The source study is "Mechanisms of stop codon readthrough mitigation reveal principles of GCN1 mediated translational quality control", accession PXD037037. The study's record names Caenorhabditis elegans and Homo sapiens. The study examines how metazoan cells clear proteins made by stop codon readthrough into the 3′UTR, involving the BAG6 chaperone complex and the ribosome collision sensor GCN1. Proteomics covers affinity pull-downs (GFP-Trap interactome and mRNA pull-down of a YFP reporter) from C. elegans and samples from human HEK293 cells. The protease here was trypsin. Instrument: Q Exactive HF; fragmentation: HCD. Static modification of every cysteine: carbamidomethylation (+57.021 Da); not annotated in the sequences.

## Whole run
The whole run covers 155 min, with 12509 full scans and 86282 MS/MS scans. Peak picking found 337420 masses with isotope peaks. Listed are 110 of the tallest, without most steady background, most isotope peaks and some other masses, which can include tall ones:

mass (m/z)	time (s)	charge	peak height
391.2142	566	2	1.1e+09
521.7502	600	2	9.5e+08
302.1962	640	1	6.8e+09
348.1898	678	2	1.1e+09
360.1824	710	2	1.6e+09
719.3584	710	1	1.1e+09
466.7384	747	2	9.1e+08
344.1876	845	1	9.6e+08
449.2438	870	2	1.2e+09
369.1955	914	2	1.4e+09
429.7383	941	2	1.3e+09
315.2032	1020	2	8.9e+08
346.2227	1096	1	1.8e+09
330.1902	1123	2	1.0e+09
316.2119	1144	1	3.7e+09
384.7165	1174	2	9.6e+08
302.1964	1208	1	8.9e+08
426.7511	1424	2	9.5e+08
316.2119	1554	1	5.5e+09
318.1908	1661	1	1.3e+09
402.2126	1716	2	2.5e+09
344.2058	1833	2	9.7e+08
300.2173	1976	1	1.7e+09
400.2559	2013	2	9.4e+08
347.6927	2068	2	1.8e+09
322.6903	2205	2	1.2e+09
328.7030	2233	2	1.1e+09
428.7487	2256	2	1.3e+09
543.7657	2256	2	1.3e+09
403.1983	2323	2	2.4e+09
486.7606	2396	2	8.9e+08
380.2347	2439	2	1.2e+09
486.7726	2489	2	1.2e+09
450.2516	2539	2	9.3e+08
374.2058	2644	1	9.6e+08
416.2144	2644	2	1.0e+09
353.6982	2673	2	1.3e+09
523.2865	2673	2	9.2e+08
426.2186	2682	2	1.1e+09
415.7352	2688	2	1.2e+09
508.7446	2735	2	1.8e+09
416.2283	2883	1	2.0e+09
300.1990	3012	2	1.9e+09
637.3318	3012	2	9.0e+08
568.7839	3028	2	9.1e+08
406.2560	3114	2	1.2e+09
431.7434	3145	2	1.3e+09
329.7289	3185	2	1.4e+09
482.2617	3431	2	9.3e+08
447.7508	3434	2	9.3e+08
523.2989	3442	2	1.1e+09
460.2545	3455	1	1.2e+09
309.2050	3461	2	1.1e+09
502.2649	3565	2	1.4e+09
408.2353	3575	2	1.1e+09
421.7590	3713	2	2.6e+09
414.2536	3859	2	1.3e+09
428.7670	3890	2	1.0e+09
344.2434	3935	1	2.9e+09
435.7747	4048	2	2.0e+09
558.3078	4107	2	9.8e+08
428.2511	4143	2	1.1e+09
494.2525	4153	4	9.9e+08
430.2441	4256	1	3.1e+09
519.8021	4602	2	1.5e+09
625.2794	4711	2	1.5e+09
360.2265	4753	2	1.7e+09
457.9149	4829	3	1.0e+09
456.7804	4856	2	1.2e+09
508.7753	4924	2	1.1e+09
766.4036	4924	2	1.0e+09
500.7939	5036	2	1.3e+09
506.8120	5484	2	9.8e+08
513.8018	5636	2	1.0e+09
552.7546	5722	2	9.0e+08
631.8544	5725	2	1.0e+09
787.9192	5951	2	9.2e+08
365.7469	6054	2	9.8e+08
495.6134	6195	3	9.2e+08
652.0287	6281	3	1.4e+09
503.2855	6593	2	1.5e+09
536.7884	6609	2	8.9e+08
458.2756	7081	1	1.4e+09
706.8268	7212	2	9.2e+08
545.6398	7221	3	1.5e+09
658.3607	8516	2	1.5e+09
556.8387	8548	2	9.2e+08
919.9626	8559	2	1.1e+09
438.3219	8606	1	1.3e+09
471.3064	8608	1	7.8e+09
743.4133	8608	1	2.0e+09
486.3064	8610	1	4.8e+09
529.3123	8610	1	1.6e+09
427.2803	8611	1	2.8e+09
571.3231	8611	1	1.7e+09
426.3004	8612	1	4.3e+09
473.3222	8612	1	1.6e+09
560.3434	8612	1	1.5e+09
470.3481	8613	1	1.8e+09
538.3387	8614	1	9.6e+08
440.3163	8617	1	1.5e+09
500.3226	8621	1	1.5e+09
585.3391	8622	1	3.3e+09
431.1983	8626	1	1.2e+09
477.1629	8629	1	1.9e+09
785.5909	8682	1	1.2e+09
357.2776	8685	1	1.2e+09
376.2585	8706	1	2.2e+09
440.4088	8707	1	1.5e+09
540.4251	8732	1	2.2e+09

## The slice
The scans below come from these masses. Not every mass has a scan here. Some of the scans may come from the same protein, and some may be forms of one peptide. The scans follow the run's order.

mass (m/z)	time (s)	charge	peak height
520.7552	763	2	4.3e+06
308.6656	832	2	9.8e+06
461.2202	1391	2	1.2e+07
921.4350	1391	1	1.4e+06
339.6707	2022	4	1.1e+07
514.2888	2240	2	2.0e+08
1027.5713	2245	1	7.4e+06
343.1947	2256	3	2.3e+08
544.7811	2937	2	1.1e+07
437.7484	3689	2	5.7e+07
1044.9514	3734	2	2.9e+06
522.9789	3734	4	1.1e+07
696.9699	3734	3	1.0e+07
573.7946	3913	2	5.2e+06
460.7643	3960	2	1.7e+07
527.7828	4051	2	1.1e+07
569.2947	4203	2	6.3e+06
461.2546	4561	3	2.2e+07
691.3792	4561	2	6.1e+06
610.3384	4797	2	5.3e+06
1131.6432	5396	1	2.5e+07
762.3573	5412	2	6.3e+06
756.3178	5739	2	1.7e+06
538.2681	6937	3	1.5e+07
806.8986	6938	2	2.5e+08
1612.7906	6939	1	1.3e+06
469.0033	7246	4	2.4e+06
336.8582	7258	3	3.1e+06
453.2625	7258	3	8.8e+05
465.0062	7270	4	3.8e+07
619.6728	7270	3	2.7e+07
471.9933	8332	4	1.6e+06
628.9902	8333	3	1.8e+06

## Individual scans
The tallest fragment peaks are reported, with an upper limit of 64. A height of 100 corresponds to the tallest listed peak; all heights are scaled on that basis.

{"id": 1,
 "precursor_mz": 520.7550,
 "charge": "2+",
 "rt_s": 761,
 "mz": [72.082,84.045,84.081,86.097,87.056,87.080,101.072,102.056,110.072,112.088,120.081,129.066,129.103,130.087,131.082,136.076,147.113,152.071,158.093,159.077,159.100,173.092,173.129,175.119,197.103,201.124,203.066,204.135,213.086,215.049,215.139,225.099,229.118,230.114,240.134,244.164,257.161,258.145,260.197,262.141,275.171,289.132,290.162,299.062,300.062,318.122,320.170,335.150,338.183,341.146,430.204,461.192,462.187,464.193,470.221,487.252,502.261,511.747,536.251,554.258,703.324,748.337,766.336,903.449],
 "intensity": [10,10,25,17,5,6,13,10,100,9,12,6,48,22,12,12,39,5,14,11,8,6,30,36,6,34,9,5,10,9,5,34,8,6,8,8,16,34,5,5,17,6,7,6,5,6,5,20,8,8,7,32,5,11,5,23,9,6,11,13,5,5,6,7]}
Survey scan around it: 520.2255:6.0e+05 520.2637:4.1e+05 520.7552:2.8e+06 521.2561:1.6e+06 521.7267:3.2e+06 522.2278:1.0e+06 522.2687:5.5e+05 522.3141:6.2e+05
Possible peptides:
1. HSISEPDQK (secure, 99%)
Source protein: Solute carrier family 12 protein B0303.11 (B0303.11, P34261)
Fragment ions:
- immonium E-H2O, 84.045
- immonium K-NH3, 84.081
- immonium L/I, 86.097
- immonium Q, 101.072
- immonium E, 102.056
- immonium H, 110.072
- y1-H2O+, 129.103
- y1-NH3+, 130.087
- y1+, 147.113
- SI-CO internal, 173.129
- a2+, 197.103
- SI internal, 201.124
- PD internal, 213.086
- b2+, 225.099
- y2-H2O+, 257.161
- y2-NH3+, 258.145
- y2+, 275.171
- b3-H2O+, 320.170
- b3+, 338.183
- PDQ internal, 341.146
- y4-NH3+, 470.221
- y4+, 487.252
- prec-H2O++, 511.747
- b5-H2O+, 536.251
- b5+, 554.258
- y6+, 703.324
- b7+, 766.336
- y8+, 903.449

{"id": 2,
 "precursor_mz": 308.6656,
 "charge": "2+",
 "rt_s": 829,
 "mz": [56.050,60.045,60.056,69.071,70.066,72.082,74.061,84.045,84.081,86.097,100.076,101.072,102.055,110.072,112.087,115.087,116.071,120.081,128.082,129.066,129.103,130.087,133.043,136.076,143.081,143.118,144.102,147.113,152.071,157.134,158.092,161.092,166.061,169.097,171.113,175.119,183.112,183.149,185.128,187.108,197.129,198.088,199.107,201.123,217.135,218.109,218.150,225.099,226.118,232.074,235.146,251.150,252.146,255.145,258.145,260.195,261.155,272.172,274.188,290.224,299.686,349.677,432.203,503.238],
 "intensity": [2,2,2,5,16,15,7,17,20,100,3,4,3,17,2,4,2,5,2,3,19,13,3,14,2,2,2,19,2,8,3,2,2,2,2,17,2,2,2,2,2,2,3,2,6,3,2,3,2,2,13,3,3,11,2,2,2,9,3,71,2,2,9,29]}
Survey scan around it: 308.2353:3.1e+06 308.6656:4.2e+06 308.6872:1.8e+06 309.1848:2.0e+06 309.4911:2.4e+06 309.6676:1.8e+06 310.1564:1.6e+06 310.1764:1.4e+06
Possible peptides: unknown

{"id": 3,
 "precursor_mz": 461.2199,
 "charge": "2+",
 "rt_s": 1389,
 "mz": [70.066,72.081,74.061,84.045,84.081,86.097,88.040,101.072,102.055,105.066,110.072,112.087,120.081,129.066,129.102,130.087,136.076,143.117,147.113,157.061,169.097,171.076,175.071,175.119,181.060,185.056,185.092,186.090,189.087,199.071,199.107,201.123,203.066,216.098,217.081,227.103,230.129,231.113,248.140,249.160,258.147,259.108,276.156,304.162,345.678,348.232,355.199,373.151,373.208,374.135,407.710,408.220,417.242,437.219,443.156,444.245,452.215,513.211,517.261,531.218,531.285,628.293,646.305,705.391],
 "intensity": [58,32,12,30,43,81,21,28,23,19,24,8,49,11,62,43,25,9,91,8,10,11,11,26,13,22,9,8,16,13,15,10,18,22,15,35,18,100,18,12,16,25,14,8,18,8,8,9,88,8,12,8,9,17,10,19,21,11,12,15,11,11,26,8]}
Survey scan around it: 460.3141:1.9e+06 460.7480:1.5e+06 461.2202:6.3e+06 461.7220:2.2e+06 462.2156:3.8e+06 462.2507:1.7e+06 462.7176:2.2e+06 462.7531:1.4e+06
Possible peptides:
1. QFDSAPEK (secure, 99%)
Source protein: Cleft lip and palate transmembrane protein 1 homolog (CELE_R166.2, Q22003)
Fragment ions:
- immonium P, 70.066
- immonium E-H2O, 84.045
- immonium K-NH3, 84.081
- immonium D, 88.040
- a1+, 101.072
- immonium E, 102.055
- immonium F, 120.081
- y1-H2O+, 129.102
- y1-NH3+, 130.087
- y1+, 147.113
- a2+, 248.140
- y2-H2O+, 258.147
- b2-NH3+, 259.108
- y2+, 276.156
- y3-H2O+, 355.199
- b3-H2O+, 373.151
- y3+, 373.208
- b3-NH3+, 374.135
- y4+, 444.245
- prec-H2O++, 452.215
- b5-H2O+, 531.218
- y6-H2O+, 628.293
- y6+, 646.305

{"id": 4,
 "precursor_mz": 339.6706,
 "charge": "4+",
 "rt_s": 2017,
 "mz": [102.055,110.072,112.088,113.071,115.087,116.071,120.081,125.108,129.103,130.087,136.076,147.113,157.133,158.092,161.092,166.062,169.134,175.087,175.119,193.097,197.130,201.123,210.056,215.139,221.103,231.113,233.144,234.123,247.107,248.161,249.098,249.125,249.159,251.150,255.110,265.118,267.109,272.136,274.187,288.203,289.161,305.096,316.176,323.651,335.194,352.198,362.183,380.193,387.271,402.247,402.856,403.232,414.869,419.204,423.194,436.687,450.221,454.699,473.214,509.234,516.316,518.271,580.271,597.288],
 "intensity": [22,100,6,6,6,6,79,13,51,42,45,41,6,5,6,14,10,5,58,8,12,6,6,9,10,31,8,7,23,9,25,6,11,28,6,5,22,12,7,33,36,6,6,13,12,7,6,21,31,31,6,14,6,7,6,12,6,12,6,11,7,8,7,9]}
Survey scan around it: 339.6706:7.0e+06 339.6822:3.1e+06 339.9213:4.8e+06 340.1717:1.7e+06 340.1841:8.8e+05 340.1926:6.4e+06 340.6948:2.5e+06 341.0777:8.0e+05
Possible peptides:
1. IHEIEHFDSTK (secure, 99%)
Source protein: Thymosin beta (tth-1, O17389)
Fragment ions:
- immonium E, 102.055
- immonium H, 110.072
- y2-NH3++, 116.071
- immonium F, 120.081
- y1-H2O+, 129.103
- y1-NH3+, 130.087
- y1+, 147.113
- y2+, 248.161
- b2+, 251.150
- y3+, 335.194
- a3+, 352.198
- b3-H2O+, 362.183
- b3+, 380.193
- y7-H2O++, 423.194
- y4+, 450.221
- HEIE internal, 509.234
- y5+, 597.288

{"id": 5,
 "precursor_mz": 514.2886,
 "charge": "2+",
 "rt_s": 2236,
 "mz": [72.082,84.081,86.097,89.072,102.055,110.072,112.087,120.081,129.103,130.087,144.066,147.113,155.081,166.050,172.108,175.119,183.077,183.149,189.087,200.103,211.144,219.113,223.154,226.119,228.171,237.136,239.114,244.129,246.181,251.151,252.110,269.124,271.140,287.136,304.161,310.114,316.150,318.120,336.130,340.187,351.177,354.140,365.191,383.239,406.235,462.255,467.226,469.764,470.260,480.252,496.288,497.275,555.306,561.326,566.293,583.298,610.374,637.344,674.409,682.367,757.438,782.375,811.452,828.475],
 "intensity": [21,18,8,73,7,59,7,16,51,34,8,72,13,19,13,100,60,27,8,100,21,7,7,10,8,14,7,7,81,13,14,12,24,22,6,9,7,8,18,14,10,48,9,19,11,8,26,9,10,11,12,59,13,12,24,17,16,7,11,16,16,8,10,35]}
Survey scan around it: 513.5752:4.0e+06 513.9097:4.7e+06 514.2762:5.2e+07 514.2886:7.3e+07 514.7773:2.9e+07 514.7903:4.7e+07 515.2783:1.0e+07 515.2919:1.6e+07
Possible peptides:
1. AQAFLNHVK (secure, 99%)
Source protein: Large ribosomal subunit protein uL22 (rpl-17, Q9BL19)
Fragment ions:
- immonium V, 72.082
- immonium K-NH3, 84.081
- immonium L/I, 86.097
- immonium H, 110.072
- immonium F, 120.081
- y1-H2O+, 129.103
- y1-NH3+, 130.087
- y1+, 147.113
- a2+, 172.108
- b2-NH3+, 183.077
- b2+, 200.103
- AF internal, 219.113
- y2-H2O+, 228.171
- HV internal, 237.136
- y2+, 246.181
- NH internal, 252.110
- b3+, 271.140
- NHV internal, 351.177
- LNH internal, 365.191
- y3+, 383.239
- y8-NH3++, 470.260
- y4-NH3+, 480.252
- y4+, 497.275
- y5+, 610.374
- y6+, 757.438
- y7-NH3+, 811.452
- y7+, 828.475

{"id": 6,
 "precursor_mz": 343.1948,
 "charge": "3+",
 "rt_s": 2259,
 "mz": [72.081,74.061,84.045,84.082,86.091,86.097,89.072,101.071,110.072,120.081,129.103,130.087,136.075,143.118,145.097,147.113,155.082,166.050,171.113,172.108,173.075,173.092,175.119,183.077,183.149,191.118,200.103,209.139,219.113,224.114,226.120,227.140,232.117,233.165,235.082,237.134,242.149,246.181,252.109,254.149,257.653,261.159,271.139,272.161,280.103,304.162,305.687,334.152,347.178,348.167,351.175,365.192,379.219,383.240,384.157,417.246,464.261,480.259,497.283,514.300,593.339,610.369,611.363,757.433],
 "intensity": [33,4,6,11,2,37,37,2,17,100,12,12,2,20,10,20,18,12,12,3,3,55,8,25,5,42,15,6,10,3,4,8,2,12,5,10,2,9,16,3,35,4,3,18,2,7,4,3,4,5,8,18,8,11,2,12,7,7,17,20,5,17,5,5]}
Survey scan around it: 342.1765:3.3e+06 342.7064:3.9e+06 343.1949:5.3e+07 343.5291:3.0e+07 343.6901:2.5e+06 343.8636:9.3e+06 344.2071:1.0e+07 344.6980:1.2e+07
Same neutral mass as scan 5, at another charge and at about the same time. Recurring here: scan 5's b2+, b3+, y1+, y2+, y3+, y4+, y5+ and y6+.
Possible peptides:
1. AQAFLNHVK (secure, 99%)
Source protein: Large ribosomal subunit protein uL22 (rpl-17, Q9BL19)
Fragment ions:
- immonium V, 72.081
- y1++, 74.061
- immonium Q-NH3, 84.045
- immonium K-NH3, 84.082
- immonium L/I, 86.097
- immonium Q, 101.071
- immonium H, 110.072
- immonium F, 120.081
- y1-H2O+, 129.103
- y1-NH3+, 130.087
- y1+, 147.113
- a2+, 172.108
- b2-NH3+, 183.077
- AF-CO internal, 191.118
- b2+, 200.103
- HV-CO internal, 209.139
- AF internal, 219.113
- NH-CO internal, 224.114
- FL-CO internal, 233.165
- HV internal, 237.134
- y2+, 246.181
- NH internal, 252.109
- FL internal, 261.159
- b3+, 271.139
- y5++, 305.687
- NHV internal, 351.175
- LNH internal, 365.192
- y6++, 379.219
- y3+, 383.240
- LNHV internal, 464.261
- y4-NH3+, 480.259
- y4+, 497.283
- y5-NH3+, 593.339
- y5+, 610.369
- y6+, 757.433

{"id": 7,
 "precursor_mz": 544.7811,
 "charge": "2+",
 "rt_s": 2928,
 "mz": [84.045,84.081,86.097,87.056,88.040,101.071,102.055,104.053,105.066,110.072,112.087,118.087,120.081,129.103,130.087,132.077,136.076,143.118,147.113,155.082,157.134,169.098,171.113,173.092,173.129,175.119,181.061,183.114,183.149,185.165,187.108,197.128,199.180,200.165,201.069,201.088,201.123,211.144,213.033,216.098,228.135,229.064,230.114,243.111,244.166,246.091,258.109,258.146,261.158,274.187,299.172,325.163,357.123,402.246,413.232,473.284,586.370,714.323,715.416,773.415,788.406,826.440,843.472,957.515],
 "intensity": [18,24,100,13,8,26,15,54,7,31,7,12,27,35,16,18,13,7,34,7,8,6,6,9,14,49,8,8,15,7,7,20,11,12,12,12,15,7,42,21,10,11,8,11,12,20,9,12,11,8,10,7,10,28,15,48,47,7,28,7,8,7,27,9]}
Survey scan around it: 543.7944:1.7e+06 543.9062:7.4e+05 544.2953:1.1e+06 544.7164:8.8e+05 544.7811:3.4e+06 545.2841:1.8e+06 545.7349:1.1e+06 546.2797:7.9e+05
Possible peptides:
1. MNQELAGAVR (secure, 99%)
Source protein: Thymosin beta (tth-1, O17389)
Fragment ions:
- immonium E-H2O, 84.045
- immonium L/I, 86.097
- immonium N, 87.056
- immonium Q, 101.071
- immonium E, 102.055
- immonium M, 104.053
- immonium R-NH3, 112.087
- AV-CO internal, 143.118
- AV internal, 171.113
- y1+, 175.119
- GAV internal, 228.135
- b2-NH3+, 229.064
- QE-CO internal, 230.114
- NQ internal, 243.111
- b2+, 246.091
- QE internal, 258.109
- y2+, 274.187
- AGAV internal, 299.172
- b3-NH3+, 357.123
- y4+, 402.246
- y8-H2O++, 413.232
- y5+, 473.284
- y6+, 586.370
- y7+, 715.416
- y8-NH3+, 826.440
- y8+, 843.472
- y9+, 957.515

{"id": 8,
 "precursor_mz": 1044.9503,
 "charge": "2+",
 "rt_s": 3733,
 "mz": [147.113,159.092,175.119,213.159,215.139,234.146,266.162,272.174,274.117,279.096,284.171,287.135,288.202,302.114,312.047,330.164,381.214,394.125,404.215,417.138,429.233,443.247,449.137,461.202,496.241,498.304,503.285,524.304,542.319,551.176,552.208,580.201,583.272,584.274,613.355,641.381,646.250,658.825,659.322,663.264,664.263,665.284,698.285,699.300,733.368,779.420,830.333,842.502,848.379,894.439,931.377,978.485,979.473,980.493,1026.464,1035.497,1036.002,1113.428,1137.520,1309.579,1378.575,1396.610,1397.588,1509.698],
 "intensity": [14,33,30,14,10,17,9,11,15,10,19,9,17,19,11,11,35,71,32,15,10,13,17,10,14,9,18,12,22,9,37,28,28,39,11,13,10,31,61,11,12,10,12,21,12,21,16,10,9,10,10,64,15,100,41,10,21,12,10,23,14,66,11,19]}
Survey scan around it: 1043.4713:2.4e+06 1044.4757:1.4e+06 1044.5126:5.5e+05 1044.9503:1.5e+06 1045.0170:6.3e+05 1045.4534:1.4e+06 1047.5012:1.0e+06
Possible peptides:
1. YDDWISGDNEDGSHTIHK (secure, 99%)
Source protein: Cleft lip and palate transmembrane protein 1 homolog (CELE_R166.2, Q22003)
Fragment ions:
- y1+, 147.113
- immonium W, 159.092
- y2-H2O+, 266.162
- b2+, 279.096
- y2+, 284.171
- b3+, 394.125
- DDW internal, 417.138
- y4+, 498.304
- a4+, 552.208
- b4+, 580.201
- y7+, 779.420
- y15++, 848.379
- y8+, 894.439
- y10+, 1137.520
- y12+, 1309.579
- y13-H2O+, 1378.575
- y13+, 1396.610
- y14+, 1509.698

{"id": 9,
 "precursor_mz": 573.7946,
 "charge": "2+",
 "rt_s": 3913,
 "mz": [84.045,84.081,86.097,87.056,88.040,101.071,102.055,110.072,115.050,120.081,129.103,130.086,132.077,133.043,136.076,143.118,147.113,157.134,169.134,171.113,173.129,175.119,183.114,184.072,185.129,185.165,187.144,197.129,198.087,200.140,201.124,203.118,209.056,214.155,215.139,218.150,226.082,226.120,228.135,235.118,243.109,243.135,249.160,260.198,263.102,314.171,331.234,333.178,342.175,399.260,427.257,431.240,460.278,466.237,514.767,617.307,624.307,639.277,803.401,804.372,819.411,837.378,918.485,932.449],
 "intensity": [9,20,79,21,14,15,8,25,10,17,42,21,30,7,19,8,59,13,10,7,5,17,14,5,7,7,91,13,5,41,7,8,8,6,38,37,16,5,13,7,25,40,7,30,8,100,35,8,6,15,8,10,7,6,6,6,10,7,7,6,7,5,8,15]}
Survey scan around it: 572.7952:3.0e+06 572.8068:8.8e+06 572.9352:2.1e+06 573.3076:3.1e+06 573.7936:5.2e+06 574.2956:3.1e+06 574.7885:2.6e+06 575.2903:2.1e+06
Possible peptides:
1. TIESVADHFK (secure, 99%)
Source protein: Protein NDRG3 (ndrr-1, Q9U283)
Fragment ions:
- immonium E-H2O, 84.045
- immonium K-NH3, 84.081
- immonium L/I, 86.097
- immonium D, 88.040
- immonium E, 102.055
- immonium H, 110.072
- immonium F, 120.081
- y1-H2O+, 129.103
- y1-NH3+, 130.086
- y1+, 147.113
- a2+, 187.144
- b2-H2O+, 197.129
- b2+, 215.139
- y3+, 431.240
- y5+, 617.307
- y7+, 803.401
- y8+, 932.449

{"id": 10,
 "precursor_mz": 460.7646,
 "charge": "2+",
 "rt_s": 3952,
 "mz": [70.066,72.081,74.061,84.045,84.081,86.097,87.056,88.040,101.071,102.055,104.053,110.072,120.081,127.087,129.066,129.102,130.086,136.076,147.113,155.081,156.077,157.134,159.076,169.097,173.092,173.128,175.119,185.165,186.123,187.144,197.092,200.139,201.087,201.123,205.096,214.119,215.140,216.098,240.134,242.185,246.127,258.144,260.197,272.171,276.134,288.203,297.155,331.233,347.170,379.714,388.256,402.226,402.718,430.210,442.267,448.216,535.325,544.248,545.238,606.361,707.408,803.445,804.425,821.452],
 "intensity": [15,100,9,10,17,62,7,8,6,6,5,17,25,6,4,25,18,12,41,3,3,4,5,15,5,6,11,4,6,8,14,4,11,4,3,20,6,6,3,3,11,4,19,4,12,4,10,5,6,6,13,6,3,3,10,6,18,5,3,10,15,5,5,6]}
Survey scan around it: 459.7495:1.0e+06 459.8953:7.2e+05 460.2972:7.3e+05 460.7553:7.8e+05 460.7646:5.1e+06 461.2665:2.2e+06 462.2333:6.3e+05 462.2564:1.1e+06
Possible peptides:
1. VNTAFGAIK (secure, 99%)
Source protein: Protein NDRG3 (ndrr-1, Q9U283)
Fragment ions:
- immonium V, 72.081
- immonium T, 74.061
- immonium K-NH3, 84.081
- immonium L/I, 86.097
- immonium N, 87.056
- GA-CO internal, 101.071
- immonium F, 120.081
- GA internal, 129.066
- y1-H2O+, 129.102
- y1-NH3+, 130.086
- y1+, 147.113
- TA-H2O internal, 155.081
- TA internal, 173.092
- a2+, 186.123
- b2-NH3+, 197.092
- FG internal, 205.096
- b2+, 214.119
- NT internal, 216.098
- y2-H2O+, 242.185
- y2+, 260.197
- AFG internal, 276.134
- b3-H2O+, 297.155
- y3+, 331.233
- AFGA internal, 347.170
- y4+, 388.256
- y8-H2O++, 402.226
- y8-NH3++, 402.718
- y5+, 535.325
- y6+, 606.361
- y7+, 707.408
- y8-H2O+, 803.445
- y8-NH3+, 804.425
- y8+, 821.452

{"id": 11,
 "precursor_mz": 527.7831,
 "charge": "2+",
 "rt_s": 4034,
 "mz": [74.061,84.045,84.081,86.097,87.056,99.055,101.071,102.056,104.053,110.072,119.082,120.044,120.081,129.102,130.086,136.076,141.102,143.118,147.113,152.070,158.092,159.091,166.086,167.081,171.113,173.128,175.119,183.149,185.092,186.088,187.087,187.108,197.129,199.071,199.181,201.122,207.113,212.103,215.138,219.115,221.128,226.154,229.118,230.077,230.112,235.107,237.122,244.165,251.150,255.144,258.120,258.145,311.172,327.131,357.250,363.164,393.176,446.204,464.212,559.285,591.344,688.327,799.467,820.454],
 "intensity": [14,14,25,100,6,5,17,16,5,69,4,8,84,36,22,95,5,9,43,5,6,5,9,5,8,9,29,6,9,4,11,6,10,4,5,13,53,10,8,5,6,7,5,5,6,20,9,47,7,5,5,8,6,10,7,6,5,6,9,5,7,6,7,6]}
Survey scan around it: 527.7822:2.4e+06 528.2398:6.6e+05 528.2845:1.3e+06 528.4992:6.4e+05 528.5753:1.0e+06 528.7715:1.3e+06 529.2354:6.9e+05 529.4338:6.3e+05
Possible peptides:
1. AYTQYALPK (secure, 98%)
Source protein: Small ribosomal subunit protein eS26 (rps-26, O45499)
Fragment ions:
- immonium T, 74.061
- immonium Q-NH3, 84.045
- immonium K-NH3, 84.081
- immonium L/I, 86.097
- immonium Q, 101.071
- y1-H2O+, 129.102
- y1-NH3+, 130.086
- immonium Y, 136.076
- y1+, 147.113
- a2+, 207.113
- TQ-H2O internal, 212.103
- y2-H2O+, 226.154
- TQ internal, 230.112
- b2+, 235.107
- y2+, 244.165
- y3+, 357.250
- QYA internal, 363.164
- YTQ internal, 393.176
- b4-H2O+, 446.204
- b4+, 464.212
- y5+, 591.344
- y7+, 820.454

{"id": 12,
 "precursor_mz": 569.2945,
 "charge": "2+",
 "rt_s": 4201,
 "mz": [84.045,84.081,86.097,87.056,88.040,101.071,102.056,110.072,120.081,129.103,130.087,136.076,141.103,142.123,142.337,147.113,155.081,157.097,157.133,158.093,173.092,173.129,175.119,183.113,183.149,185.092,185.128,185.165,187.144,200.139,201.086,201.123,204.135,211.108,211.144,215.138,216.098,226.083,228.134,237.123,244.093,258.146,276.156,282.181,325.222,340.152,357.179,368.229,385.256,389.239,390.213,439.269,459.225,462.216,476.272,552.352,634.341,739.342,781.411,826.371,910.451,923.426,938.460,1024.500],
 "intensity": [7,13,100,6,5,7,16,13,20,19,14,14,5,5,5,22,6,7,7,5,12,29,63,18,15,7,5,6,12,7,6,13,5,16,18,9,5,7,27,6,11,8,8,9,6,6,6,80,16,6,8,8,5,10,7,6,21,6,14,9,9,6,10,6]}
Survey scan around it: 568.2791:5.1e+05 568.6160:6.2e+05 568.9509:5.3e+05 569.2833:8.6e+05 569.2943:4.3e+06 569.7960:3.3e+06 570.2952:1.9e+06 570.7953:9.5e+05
Possible peptides:
1. LNEFGTSLEK (secure, 99%)
Source protein: Cleft lip and palate transmembrane protein 1 homolog (CELE_R166.2, Q22003)
Fragment ions:
- immonium E-H2O, 84.045
- immonium K-NH3, 84.081
- immonium L/I, 86.097
- immonium N, 87.056
- immonium E, 102.056
- immonium F, 120.081
- y1-H2O+, 129.103
- y1-NH3+, 130.087
- y1+, 147.113
- a2+, 200.139
- b2-NH3+, 211.108
- b2+, 228.134
- y2-H2O+, 258.146
- y2+, 276.156
- b3-NH3+, 340.152
- b3+, 357.179
- y3+, 389.239
- y4+, 476.272
- y6+, 634.341
- y7+, 781.411
- y8+, 910.451
- y9+, 1024.500

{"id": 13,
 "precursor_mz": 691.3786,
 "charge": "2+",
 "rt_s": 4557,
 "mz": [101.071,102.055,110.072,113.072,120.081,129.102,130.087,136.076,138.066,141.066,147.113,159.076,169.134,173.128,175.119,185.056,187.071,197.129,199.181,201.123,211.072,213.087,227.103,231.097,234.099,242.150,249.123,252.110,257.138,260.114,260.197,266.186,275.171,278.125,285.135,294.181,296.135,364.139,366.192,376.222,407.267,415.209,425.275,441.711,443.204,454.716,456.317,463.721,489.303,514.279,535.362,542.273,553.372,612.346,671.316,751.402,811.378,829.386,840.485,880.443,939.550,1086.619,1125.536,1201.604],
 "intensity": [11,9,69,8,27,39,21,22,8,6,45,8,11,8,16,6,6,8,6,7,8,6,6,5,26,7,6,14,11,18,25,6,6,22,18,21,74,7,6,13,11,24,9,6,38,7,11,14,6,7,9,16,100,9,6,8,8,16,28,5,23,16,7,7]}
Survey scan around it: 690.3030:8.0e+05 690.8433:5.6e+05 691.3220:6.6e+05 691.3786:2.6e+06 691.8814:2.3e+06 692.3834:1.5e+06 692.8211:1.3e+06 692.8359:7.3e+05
Possible peptides:
1. GTHFVGTEPPVLK (secure, 99%)
Source protein: Iron-binding zinc finger CDGSH type domain-containing protein (cisd-3.1, Q9U3A1)
Fragment ions:
- immonium E, 102.055
- immonium H, 110.072
- immonium F, 120.081
- y1-H2O+, 129.102
- y1-NH3+, 130.087
- b2-H2O+, 141.066
- y1+, 147.113
- b2+, 159.076
- PV-CO internal, 169.134
- PV internal, 197.129
- TE-H2O internal, 213.087
- EP internal, 227.103
- TE internal, 231.097
- HF-CO internal, 257.138
- y2+, 260.197
- b3-H2O+, 278.125
- HF internal, 285.135
- PPV internal, 294.181
- b3+, 296.135
- PPVL internal, 407.267
- a4+, 415.209
- b4+, 443.204
- b9-H2O++, 454.716
- y4+, 456.317
- b9++, 463.721
- a5+, 514.279
- b5+, 542.273
- y5+, 553.372
- y11++, 612.346
- b8-H2O+, 811.378
- b8+, 829.386
- y8+, 840.485
- y9+, 939.550
- y10+, 1086.619

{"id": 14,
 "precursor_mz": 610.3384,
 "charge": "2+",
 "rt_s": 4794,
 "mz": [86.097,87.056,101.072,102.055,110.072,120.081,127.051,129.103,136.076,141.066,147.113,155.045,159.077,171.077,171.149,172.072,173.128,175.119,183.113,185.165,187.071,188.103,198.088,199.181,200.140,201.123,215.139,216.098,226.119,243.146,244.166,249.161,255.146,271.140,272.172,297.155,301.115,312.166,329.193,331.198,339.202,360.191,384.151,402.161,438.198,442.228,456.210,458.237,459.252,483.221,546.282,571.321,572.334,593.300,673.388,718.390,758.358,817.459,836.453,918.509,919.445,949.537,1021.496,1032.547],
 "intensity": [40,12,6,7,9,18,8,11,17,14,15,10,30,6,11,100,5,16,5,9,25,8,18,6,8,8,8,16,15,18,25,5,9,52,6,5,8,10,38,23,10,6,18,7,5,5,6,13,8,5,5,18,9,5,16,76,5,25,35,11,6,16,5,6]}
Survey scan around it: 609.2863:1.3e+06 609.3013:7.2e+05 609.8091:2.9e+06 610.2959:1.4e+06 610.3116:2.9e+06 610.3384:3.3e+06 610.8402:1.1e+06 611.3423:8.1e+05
Possible peptides:
1. GNVIYTLQSPK (secure, 99%)
Source protein: Arrestin C-terminal-like domain-containing protein (arrd-14, O17983)
Fragment ions:
- immonium L/I, 86.097
- immonium N, 87.056
- immonium Q, 101.072
- y1-H2O+, 129.103
- immonium Y, 136.076
- y1+, 147.113
- b2-NH3+, 155.045
- b2+, 172.072
- a3+, 243.146
- y2+, 244.166
- b3+, 271.140
- y3+, 331.198
- y4-NH3+, 442.228
- y4+, 459.252
- y6+, 673.388
- y7+, 836.453
- y8+, 949.537

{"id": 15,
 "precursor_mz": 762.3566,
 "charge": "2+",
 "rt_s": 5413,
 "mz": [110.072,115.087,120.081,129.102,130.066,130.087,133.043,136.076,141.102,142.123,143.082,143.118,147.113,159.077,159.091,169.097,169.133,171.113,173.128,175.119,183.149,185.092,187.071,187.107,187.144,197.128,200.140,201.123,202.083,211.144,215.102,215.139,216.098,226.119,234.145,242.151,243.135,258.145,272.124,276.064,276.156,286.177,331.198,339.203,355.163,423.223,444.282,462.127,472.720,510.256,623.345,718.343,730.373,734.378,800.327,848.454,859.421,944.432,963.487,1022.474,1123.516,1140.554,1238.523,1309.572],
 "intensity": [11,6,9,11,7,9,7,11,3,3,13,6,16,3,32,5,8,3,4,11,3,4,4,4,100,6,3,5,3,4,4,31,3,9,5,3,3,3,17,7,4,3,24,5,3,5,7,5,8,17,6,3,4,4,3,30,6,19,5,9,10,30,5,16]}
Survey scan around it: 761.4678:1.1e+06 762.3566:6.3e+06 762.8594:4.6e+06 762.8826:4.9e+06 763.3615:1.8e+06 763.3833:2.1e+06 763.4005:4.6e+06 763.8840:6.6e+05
Possible peptides:
1. TIADCDPQISFEK (secure, 99%)
Source protein: Arrestin C-terminal-like domain-containing protein (arrd-14, O17983)
Fragment ions:
- immonium F, 120.081
- y1-H2O+, 129.102
- y1-NH3+, 130.087
- immonium C(cam), 133.043
- y1+, 147.113
- AD-CO internal, 159.077
- IS-CO internal, 173.128
- AD internal, 187.071
- a2+, 187.144
- b2-H2O+, 197.128
- IS internal, 201.123
- b2+, 215.139
- PQ internal, 226.119
- QI internal, 242.151
- y2-H2O+, 258.145
- DC internal, 276.064
- y2+, 276.156
- b3+, 286.177
- PQI internal, 339.203
- y3+, 423.223
- ADCD internal, 462.127
- y4+, 510.256
- y5+, 623.345
- y6-NH3+, 734.378
- y7+, 848.454
- y8+, 963.487
- y9+, 1123.516
- y10+, 1238.523
- y11+, 1309.572

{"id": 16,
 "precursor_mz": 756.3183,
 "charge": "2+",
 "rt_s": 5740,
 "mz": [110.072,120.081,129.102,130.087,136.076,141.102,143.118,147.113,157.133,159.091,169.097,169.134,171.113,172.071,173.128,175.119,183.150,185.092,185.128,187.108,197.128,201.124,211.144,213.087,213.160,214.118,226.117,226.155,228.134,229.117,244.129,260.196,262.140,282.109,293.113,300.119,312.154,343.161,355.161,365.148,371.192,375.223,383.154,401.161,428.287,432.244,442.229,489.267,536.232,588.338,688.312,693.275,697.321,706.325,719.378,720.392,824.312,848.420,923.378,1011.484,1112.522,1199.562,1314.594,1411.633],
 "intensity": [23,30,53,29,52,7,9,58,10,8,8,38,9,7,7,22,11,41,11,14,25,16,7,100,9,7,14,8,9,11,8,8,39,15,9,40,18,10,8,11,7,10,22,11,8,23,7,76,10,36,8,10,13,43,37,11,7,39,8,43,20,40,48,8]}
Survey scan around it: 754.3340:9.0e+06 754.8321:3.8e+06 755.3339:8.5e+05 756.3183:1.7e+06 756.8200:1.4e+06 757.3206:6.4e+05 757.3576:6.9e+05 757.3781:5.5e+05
Possible peptides: unknown
Part of the spectrum fits: VPDSTYEMVGGLDK [z=2] - y1+ 147.113, b2+ 197.128, y2+ 262.140, b3+ 312.154, y3+ 375.223, y4+ 432.244, y5+ 489.267, y6+ 588.338, y7+ 719.378, y8+ 848.420, b8+ 923.378, y9+ 1011.484, y10+ 1112.522, y11+ 1199.562, y12+ 1314.594, y13+ 1411.633

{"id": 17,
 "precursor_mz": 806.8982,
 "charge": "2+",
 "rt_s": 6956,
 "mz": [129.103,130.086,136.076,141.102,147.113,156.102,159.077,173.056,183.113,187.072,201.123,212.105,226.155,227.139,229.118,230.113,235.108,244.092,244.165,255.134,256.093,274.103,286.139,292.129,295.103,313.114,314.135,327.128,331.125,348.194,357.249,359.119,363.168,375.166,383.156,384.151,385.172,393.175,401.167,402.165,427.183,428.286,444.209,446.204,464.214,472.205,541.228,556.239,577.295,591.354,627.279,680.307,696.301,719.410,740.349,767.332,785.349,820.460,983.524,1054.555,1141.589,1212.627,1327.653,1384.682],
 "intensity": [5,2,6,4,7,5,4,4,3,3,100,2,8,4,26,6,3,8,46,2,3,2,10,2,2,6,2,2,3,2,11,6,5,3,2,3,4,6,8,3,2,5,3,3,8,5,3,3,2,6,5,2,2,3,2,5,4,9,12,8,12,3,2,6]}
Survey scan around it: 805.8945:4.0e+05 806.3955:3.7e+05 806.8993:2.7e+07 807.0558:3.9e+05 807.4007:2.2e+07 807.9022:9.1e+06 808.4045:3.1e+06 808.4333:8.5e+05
Relative to scan 11, the neutral mass is about 558.23 Da heavier. The peaks in common include scan 11's y1+, y2+, y3+, y5+ and y7+.
Possible peptides:
1. DIGDASAYTQYALPK (secure, 99%)
Source protein: Small ribosomal subunit protein eS26 (rps-26, O45499)
Fragment ions:
- y1-H2O+, 129.103
- y1-NH3+, 130.086
- immonium Y, 136.076
- y1+, 147.113
- AS internal, 159.077
- GD internal, 173.056
- DA internal, 187.072
- a2+, 201.123
- TQ-H2O internal, 212.105
- y2-H2O+, 226.155
- y2-NH3+, 227.139
- b2+, 229.118
- TQ internal, 230.113
- AY internal, 235.108
- GDA internal, 244.092
- y2+, 244.165
- DAS-H2O internal, 256.093
- DAS internal, 274.103
- b3+, 286.139
- QY internal, 292.129
- GDAS internal, 331.125
- YAL internal, 348.194
- y3+, 357.249
- QYA internal, 363.168
- YTQ-H2O internal, 375.166
- b4-H2O+, 383.156
- YTQ internal, 393.175
- b4+, 401.167
- y4+, 428.286
- a5+, 444.209
- AYTQ internal, 464.214
- b5+, 472.205
- b6-H2O+, 541.228
- YTQY internal, 556.239
- y5+, 591.354
- y6+, 719.410
- y7+, 820.460
- y8+, 983.524
- y9+, 1054.555
- y10+, 1141.589
- y11+, 1212.627
- y12+, 1327.653
- y13+, 1384.682

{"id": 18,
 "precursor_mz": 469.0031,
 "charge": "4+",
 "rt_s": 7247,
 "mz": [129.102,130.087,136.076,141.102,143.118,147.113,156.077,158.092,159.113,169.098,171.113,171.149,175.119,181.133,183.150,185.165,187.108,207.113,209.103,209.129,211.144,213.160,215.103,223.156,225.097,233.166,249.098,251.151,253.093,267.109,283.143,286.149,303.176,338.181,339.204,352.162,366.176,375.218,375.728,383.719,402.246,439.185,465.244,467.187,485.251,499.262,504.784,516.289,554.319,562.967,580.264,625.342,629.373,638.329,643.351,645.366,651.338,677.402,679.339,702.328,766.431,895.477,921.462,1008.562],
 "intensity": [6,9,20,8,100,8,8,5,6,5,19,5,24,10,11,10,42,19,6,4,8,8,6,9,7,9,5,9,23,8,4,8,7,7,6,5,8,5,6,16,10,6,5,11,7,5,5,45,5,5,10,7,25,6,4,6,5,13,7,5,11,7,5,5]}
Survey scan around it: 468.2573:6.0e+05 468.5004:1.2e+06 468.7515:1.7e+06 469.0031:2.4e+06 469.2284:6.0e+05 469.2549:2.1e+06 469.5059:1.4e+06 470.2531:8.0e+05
Possible peptides:
1. GLDVDH(ox)LVIEHINVQR (favoured, 65%)
Source protein: Large ribosomal subunit protein uL22 (rpl-17, Q9BL19), if the peptide is right
Fragment ions:
- a2+, 143.118
- y1-NH3+, 158.092
- b2+, 171.113
- y1+, 175.119
- LV-CO internal, 185.165
- DV-CO internal, 187.108
- LV internal, 213.160
- DV internal, 215.103
- HI-CO internal, 223.156
- EH-H2O internal, 249.098
- HI internal, 251.151
- EH internal, 267.109
- y2-NH3+, 286.149
- y2+, 303.176
- y6++, 383.719
- y3+, 402.246
- y4-NH3+, 499.262
- y8++, 504.784
- y4+, 516.289
- y9++, 554.319
- y5+, 629.373
- y6+, 766.431
- y7+, 895.477
- y8+, 1008.562

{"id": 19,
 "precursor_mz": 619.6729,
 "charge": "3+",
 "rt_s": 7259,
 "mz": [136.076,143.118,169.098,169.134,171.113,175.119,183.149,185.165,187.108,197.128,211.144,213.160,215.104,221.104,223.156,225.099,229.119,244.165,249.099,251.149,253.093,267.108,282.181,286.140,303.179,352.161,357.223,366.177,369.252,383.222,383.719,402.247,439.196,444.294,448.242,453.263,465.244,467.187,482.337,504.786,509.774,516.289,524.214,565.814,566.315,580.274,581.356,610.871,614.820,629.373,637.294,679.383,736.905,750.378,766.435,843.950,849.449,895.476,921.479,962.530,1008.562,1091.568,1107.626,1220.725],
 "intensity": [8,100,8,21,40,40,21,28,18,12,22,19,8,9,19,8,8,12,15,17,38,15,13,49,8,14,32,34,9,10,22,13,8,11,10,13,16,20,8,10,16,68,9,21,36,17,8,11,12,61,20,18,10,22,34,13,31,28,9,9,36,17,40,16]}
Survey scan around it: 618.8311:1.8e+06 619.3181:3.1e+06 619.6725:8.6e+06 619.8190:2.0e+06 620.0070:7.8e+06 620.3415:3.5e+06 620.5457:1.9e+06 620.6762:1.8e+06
Possible peptides:
1. GLDVDHLVIEHINVQR (secure, 99%)
Source protein: Large ribosomal subunit protein uL22 (rpl-17, Q9BL19)
Fragment ions:
- a2+, 143.118
- b2+, 171.113
- y1+, 175.119
- LV-CO internal, 185.165
- DV-CO internal, 187.108
- LV internal, 213.160
- DV internal, 215.104
- HL-CO internal, 223.156
- DH-CO internal, 225.099
- LD internal, 229.119
- EH-H2O internal, 249.099
- HL internal, 251.149
- DH internal, 253.093
- EH internal, 267.108
- b3+, 286.140
- y2+, 303.179
- VDH internal, 352.161
- DHL internal, 366.177
- y6++, 383.719
- y3+, 402.247
- y7++, 448.242
- VDHL internal, 465.244
- DVDH internal, 467.187
- y8++, 504.786
- y4+, 516.289
- b11++, 614.820
- y5+, 629.373
- b6+, 637.294
- y11++, 679.383
- y12++, 736.905
- b7+, 750.378
- y6+, 766.435
- y14++, 843.950
- b8+, 849.449
- y7+, 895.476
- b9+, 962.530
- y8+, 1008.562
- b10+, 1091.568
- y9+, 1107.626

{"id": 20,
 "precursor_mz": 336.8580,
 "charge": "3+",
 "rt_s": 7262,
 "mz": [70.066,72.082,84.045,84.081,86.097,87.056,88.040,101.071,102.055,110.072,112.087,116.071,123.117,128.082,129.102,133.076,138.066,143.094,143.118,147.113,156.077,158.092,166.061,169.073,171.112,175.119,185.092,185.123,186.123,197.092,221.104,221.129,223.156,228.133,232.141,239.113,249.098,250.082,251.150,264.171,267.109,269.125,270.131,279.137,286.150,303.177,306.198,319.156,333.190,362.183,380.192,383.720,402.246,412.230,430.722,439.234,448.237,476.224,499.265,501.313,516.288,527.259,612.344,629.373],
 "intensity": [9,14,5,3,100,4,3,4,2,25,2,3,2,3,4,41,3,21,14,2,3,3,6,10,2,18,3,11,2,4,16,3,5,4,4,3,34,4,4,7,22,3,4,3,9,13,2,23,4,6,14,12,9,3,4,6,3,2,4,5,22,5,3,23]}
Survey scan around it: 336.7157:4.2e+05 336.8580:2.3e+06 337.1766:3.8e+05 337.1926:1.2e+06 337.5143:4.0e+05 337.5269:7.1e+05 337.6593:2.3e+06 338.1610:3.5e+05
Compared with scan 19, this peptide measures about 848.44 Da lighter. The peaks in common include that scan's y1+, y2+, y3+, y4+, y5+, y6++ and y7++.
Possible peptides:
1. IEHINVQR (secure, 99%)
Source protein: Large ribosomal subunit protein uL22 (rpl-17, Q9BL19)
Fragment ions:
- immonium V, 72.082
- immonium E-H2O, 84.045
- immonium L/I, 86.097
- immonium N, 87.056
- immonium Q, 101.071
- immonium E, 102.055
- immonium H, 110.072
- immonium R-NH3, 112.087
- y1-NH3+, 158.092
- y1+, 175.119
- HI-CO internal, 223.156
- IN internal, 228.133
- EH-CO internal, 239.113
- EH-H2O internal, 249.098
- HI internal, 251.150
- EH internal, 267.109
- y2-NH3+, 286.150
- y2+, 303.177
- b3-H2O+, 362.183
- b3+, 380.192
- y6++, 383.720
- y3+, 402.246
- y7-H2O++, 439.234
- y7++, 448.237
- y4-NH3+, 499.265
- y4+, 516.288
- y5-NH3+, 612.344
- y5+, 629.373

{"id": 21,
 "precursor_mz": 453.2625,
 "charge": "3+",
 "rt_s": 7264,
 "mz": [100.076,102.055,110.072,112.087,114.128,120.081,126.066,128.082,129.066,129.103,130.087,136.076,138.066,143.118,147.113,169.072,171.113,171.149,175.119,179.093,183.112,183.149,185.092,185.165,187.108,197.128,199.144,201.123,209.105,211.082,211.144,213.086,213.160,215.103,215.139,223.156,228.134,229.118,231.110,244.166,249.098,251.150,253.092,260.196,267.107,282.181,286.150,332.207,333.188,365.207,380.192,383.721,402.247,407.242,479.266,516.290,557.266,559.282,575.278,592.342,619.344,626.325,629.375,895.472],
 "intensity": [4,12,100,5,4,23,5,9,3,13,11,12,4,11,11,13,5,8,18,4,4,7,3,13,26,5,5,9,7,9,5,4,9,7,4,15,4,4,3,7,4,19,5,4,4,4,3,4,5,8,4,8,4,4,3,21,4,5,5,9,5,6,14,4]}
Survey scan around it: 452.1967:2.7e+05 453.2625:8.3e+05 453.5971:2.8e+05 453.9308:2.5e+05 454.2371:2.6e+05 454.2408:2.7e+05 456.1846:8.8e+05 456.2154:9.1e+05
Compared with scan 20, this peptide measures about 349.21 Da heavier. The two peak together, so the shorter may have broken off the longer in the ion source. Recurring here: that scan's y1+, y3+, y4+, y5+ and y6++.
Possible peptides:
1. HLVIEHINVQR (secure, 99%)
Source protein: Large ribosomal subunit protein uL22 (rpl-17, Q9BL19)
Fragment ions:
- immonium E, 102.055
- immonium H, 110.072
- immonium R-NH3, 112.087
- y1+, 175.119
- a2+, 223.156
- b2+, 251.150
- y2-NH3+, 286.150
- b3-H2O+, 332.207
- b6++, 365.207
- IEH internal, 380.192
- y6++, 383.721
- y3+, 402.247
- VIEH internal, 479.266
- y4+, 516.290
- b5+, 592.342
- y5+, 629.375
- y7+, 895.472

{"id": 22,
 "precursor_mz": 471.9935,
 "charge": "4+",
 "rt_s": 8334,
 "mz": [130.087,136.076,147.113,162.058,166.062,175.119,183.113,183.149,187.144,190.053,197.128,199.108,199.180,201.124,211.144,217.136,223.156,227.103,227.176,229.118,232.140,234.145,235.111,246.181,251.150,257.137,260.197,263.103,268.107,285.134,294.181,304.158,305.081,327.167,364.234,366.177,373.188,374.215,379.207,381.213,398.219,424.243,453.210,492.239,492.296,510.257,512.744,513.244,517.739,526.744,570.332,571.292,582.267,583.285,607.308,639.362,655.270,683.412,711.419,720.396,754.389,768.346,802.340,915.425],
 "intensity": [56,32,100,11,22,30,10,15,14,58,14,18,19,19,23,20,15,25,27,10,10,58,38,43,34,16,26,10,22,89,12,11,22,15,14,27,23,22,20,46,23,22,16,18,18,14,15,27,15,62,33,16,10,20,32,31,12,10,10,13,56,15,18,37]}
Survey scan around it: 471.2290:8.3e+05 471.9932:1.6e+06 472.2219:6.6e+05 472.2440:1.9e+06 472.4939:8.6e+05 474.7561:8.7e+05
Possible peptides:
1. FHIDSSDLHILPEFSK (secure, 99%)
Source protein: Solute carrier family 12 protein B0303.11 (B0303.11, P34261)
Fragment ions:
- y1-NH3+, 130.087
- y1+, 147.113
- LP-CO internal, 183.149
- PE-CO internal, 199.108
- IL-CO internal, 199.180
- ID-CO internal, 201.124
- LP internal, 211.144
- HI-CO internal, 223.156
- PE internal, 227.103
- IL internal, 227.176
- ID internal, 229.118
- y2+, 234.145
- HI internal, 251.150
- a2+, 257.137
- b2+, 285.134
- y5++, 304.158
- LHI internal, 364.234
- HID internal, 366.177
- y3+, 381.213
- b3+, 398.219
- HIDS internal, 453.210
- y4+, 510.257
- b4+, 513.244
- b9-H2O++, 517.739
- b9++, 526.744
- b5-H2O+, 582.267
- b10++, 583.285
- y5+, 607.308
- y6+, 720.396
- b7+, 802.340
- b8+, 915.425

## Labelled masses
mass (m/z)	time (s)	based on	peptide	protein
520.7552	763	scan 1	HSISEPDQK	B0303.11
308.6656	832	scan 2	unassigned	-
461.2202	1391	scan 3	QFDSAPEK	Cleft lip and palate transmembrane protein 1 homolog (Q22003)
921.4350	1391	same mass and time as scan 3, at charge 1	QFDSAPEK	Cleft lip and palate transmembrane protein 1 homolog (Q22003)
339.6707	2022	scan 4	IHEIEHFDSTK	tth-1
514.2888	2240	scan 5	AQAFLNHVK	rpl-17
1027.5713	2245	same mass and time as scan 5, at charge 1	AQAFLNHVK	rpl-17
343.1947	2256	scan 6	AQAFLNHVK	rpl-17
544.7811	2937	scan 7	MNQELAGAVR	tth-1
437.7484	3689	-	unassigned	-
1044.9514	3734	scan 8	YDDWISGDNEDGSHTIHK	Cleft lip and palate transmembrane protein 1 homolog (Q22003)
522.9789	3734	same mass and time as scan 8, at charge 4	YDDWISGDNEDGSHTIHK	Cleft lip and palate transmembrane protein 1 homolog (Q22003)
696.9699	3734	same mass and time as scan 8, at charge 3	YDDWISGDNEDGSHTIHK	Cleft lip and palate transmembrane protein 1 homolog (Q22003)
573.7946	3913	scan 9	TIESVADHFK	ndrr-1
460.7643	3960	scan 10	VNTAFGAIK	ndrr-1
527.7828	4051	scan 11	AYTQYALPK	rps-26
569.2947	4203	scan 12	LNEFGTSLEK	Cleft lip and palate transmembrane protein 1 homolog (Q22003)
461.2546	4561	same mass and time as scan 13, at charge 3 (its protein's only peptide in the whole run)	GTHFVGTEPPVLK	cisd-3.1 (rests on one peptide)
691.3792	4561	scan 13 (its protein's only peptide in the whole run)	GTHFVGTEPPVLK	cisd-3.1 (rests on one peptide)
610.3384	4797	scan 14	GNVIYTLQSPK	arrd-14
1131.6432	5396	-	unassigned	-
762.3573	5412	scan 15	TIADCDPQISFEK	arrd-14
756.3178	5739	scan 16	unassigned	-
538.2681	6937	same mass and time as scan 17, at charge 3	DIGDASAYTQYALPK	rps-26
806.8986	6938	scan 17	DIGDASAYTQYALPK	rps-26
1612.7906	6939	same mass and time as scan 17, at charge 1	DIGDASAYTQYALPK	rps-26
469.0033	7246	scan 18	GLDVDH(ox)LVIEHINVQR (uncertain)	rpl-17, if the peptide is right
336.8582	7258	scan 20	IEHINVQR	rpl-17
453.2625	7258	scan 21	HLVIEHINVQR	rpl-17
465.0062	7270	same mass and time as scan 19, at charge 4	GLDVDHLVIEHINVQR	rpl-17
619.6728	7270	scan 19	GLDVDHLVIEHINVQR	rpl-17
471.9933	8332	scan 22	FHIDSSDLHILPEFSK	B0303.11
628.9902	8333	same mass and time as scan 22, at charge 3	FHIDSSDLHILPEFSK	B0303.11

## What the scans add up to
- Scans 1 and 22: 2 peptides of Solute carrier family 12 protein B0303.11 (B0303.11, P34261). These scans cover residues 715-723 and 800-815 of its 927 residues.
- Scans 3, 8 and 12: 3 peptides of Cleft lip and palate transmembrane protein 1 homolog (CELE_R166.2, Q22003). These scans cover residues 92-99, 109-126 and 570-579 of its 618 residues.
- Scans 4 and 7: 2 peptides of Thymosin beta (tth-1, O17389). These scans cover residues 10-19 and 51-61 of its 151 residues.
- Scans 5, 6, 19, 20 and 21: 4 peptides of Large ribosomal subunit protein uL22 (rpl-17, Q9BL19). These scans cover residues 46-54 and 108-123 of its 187 residues. Scan 18 may belong here too.
- Scans 9 and 10: 2 peptides of Protein NDRG3 (ndrr-1, Q9U283). These scans cover residues 29-37 and 114-123 of its 343 residues.
- Scans 11 and 17: 2 peptides of Small ribosomal subunit protein eS26 (rps-26, O45499). These scans cover residues 52-66 of its 117 residues.
- Scans 14 and 15: 2 peptides of Arrestin C-terminal-like domain-containing protein (arrd-14, O17983). These scans cover residues 2-14 and 175-185 of its 356 residues.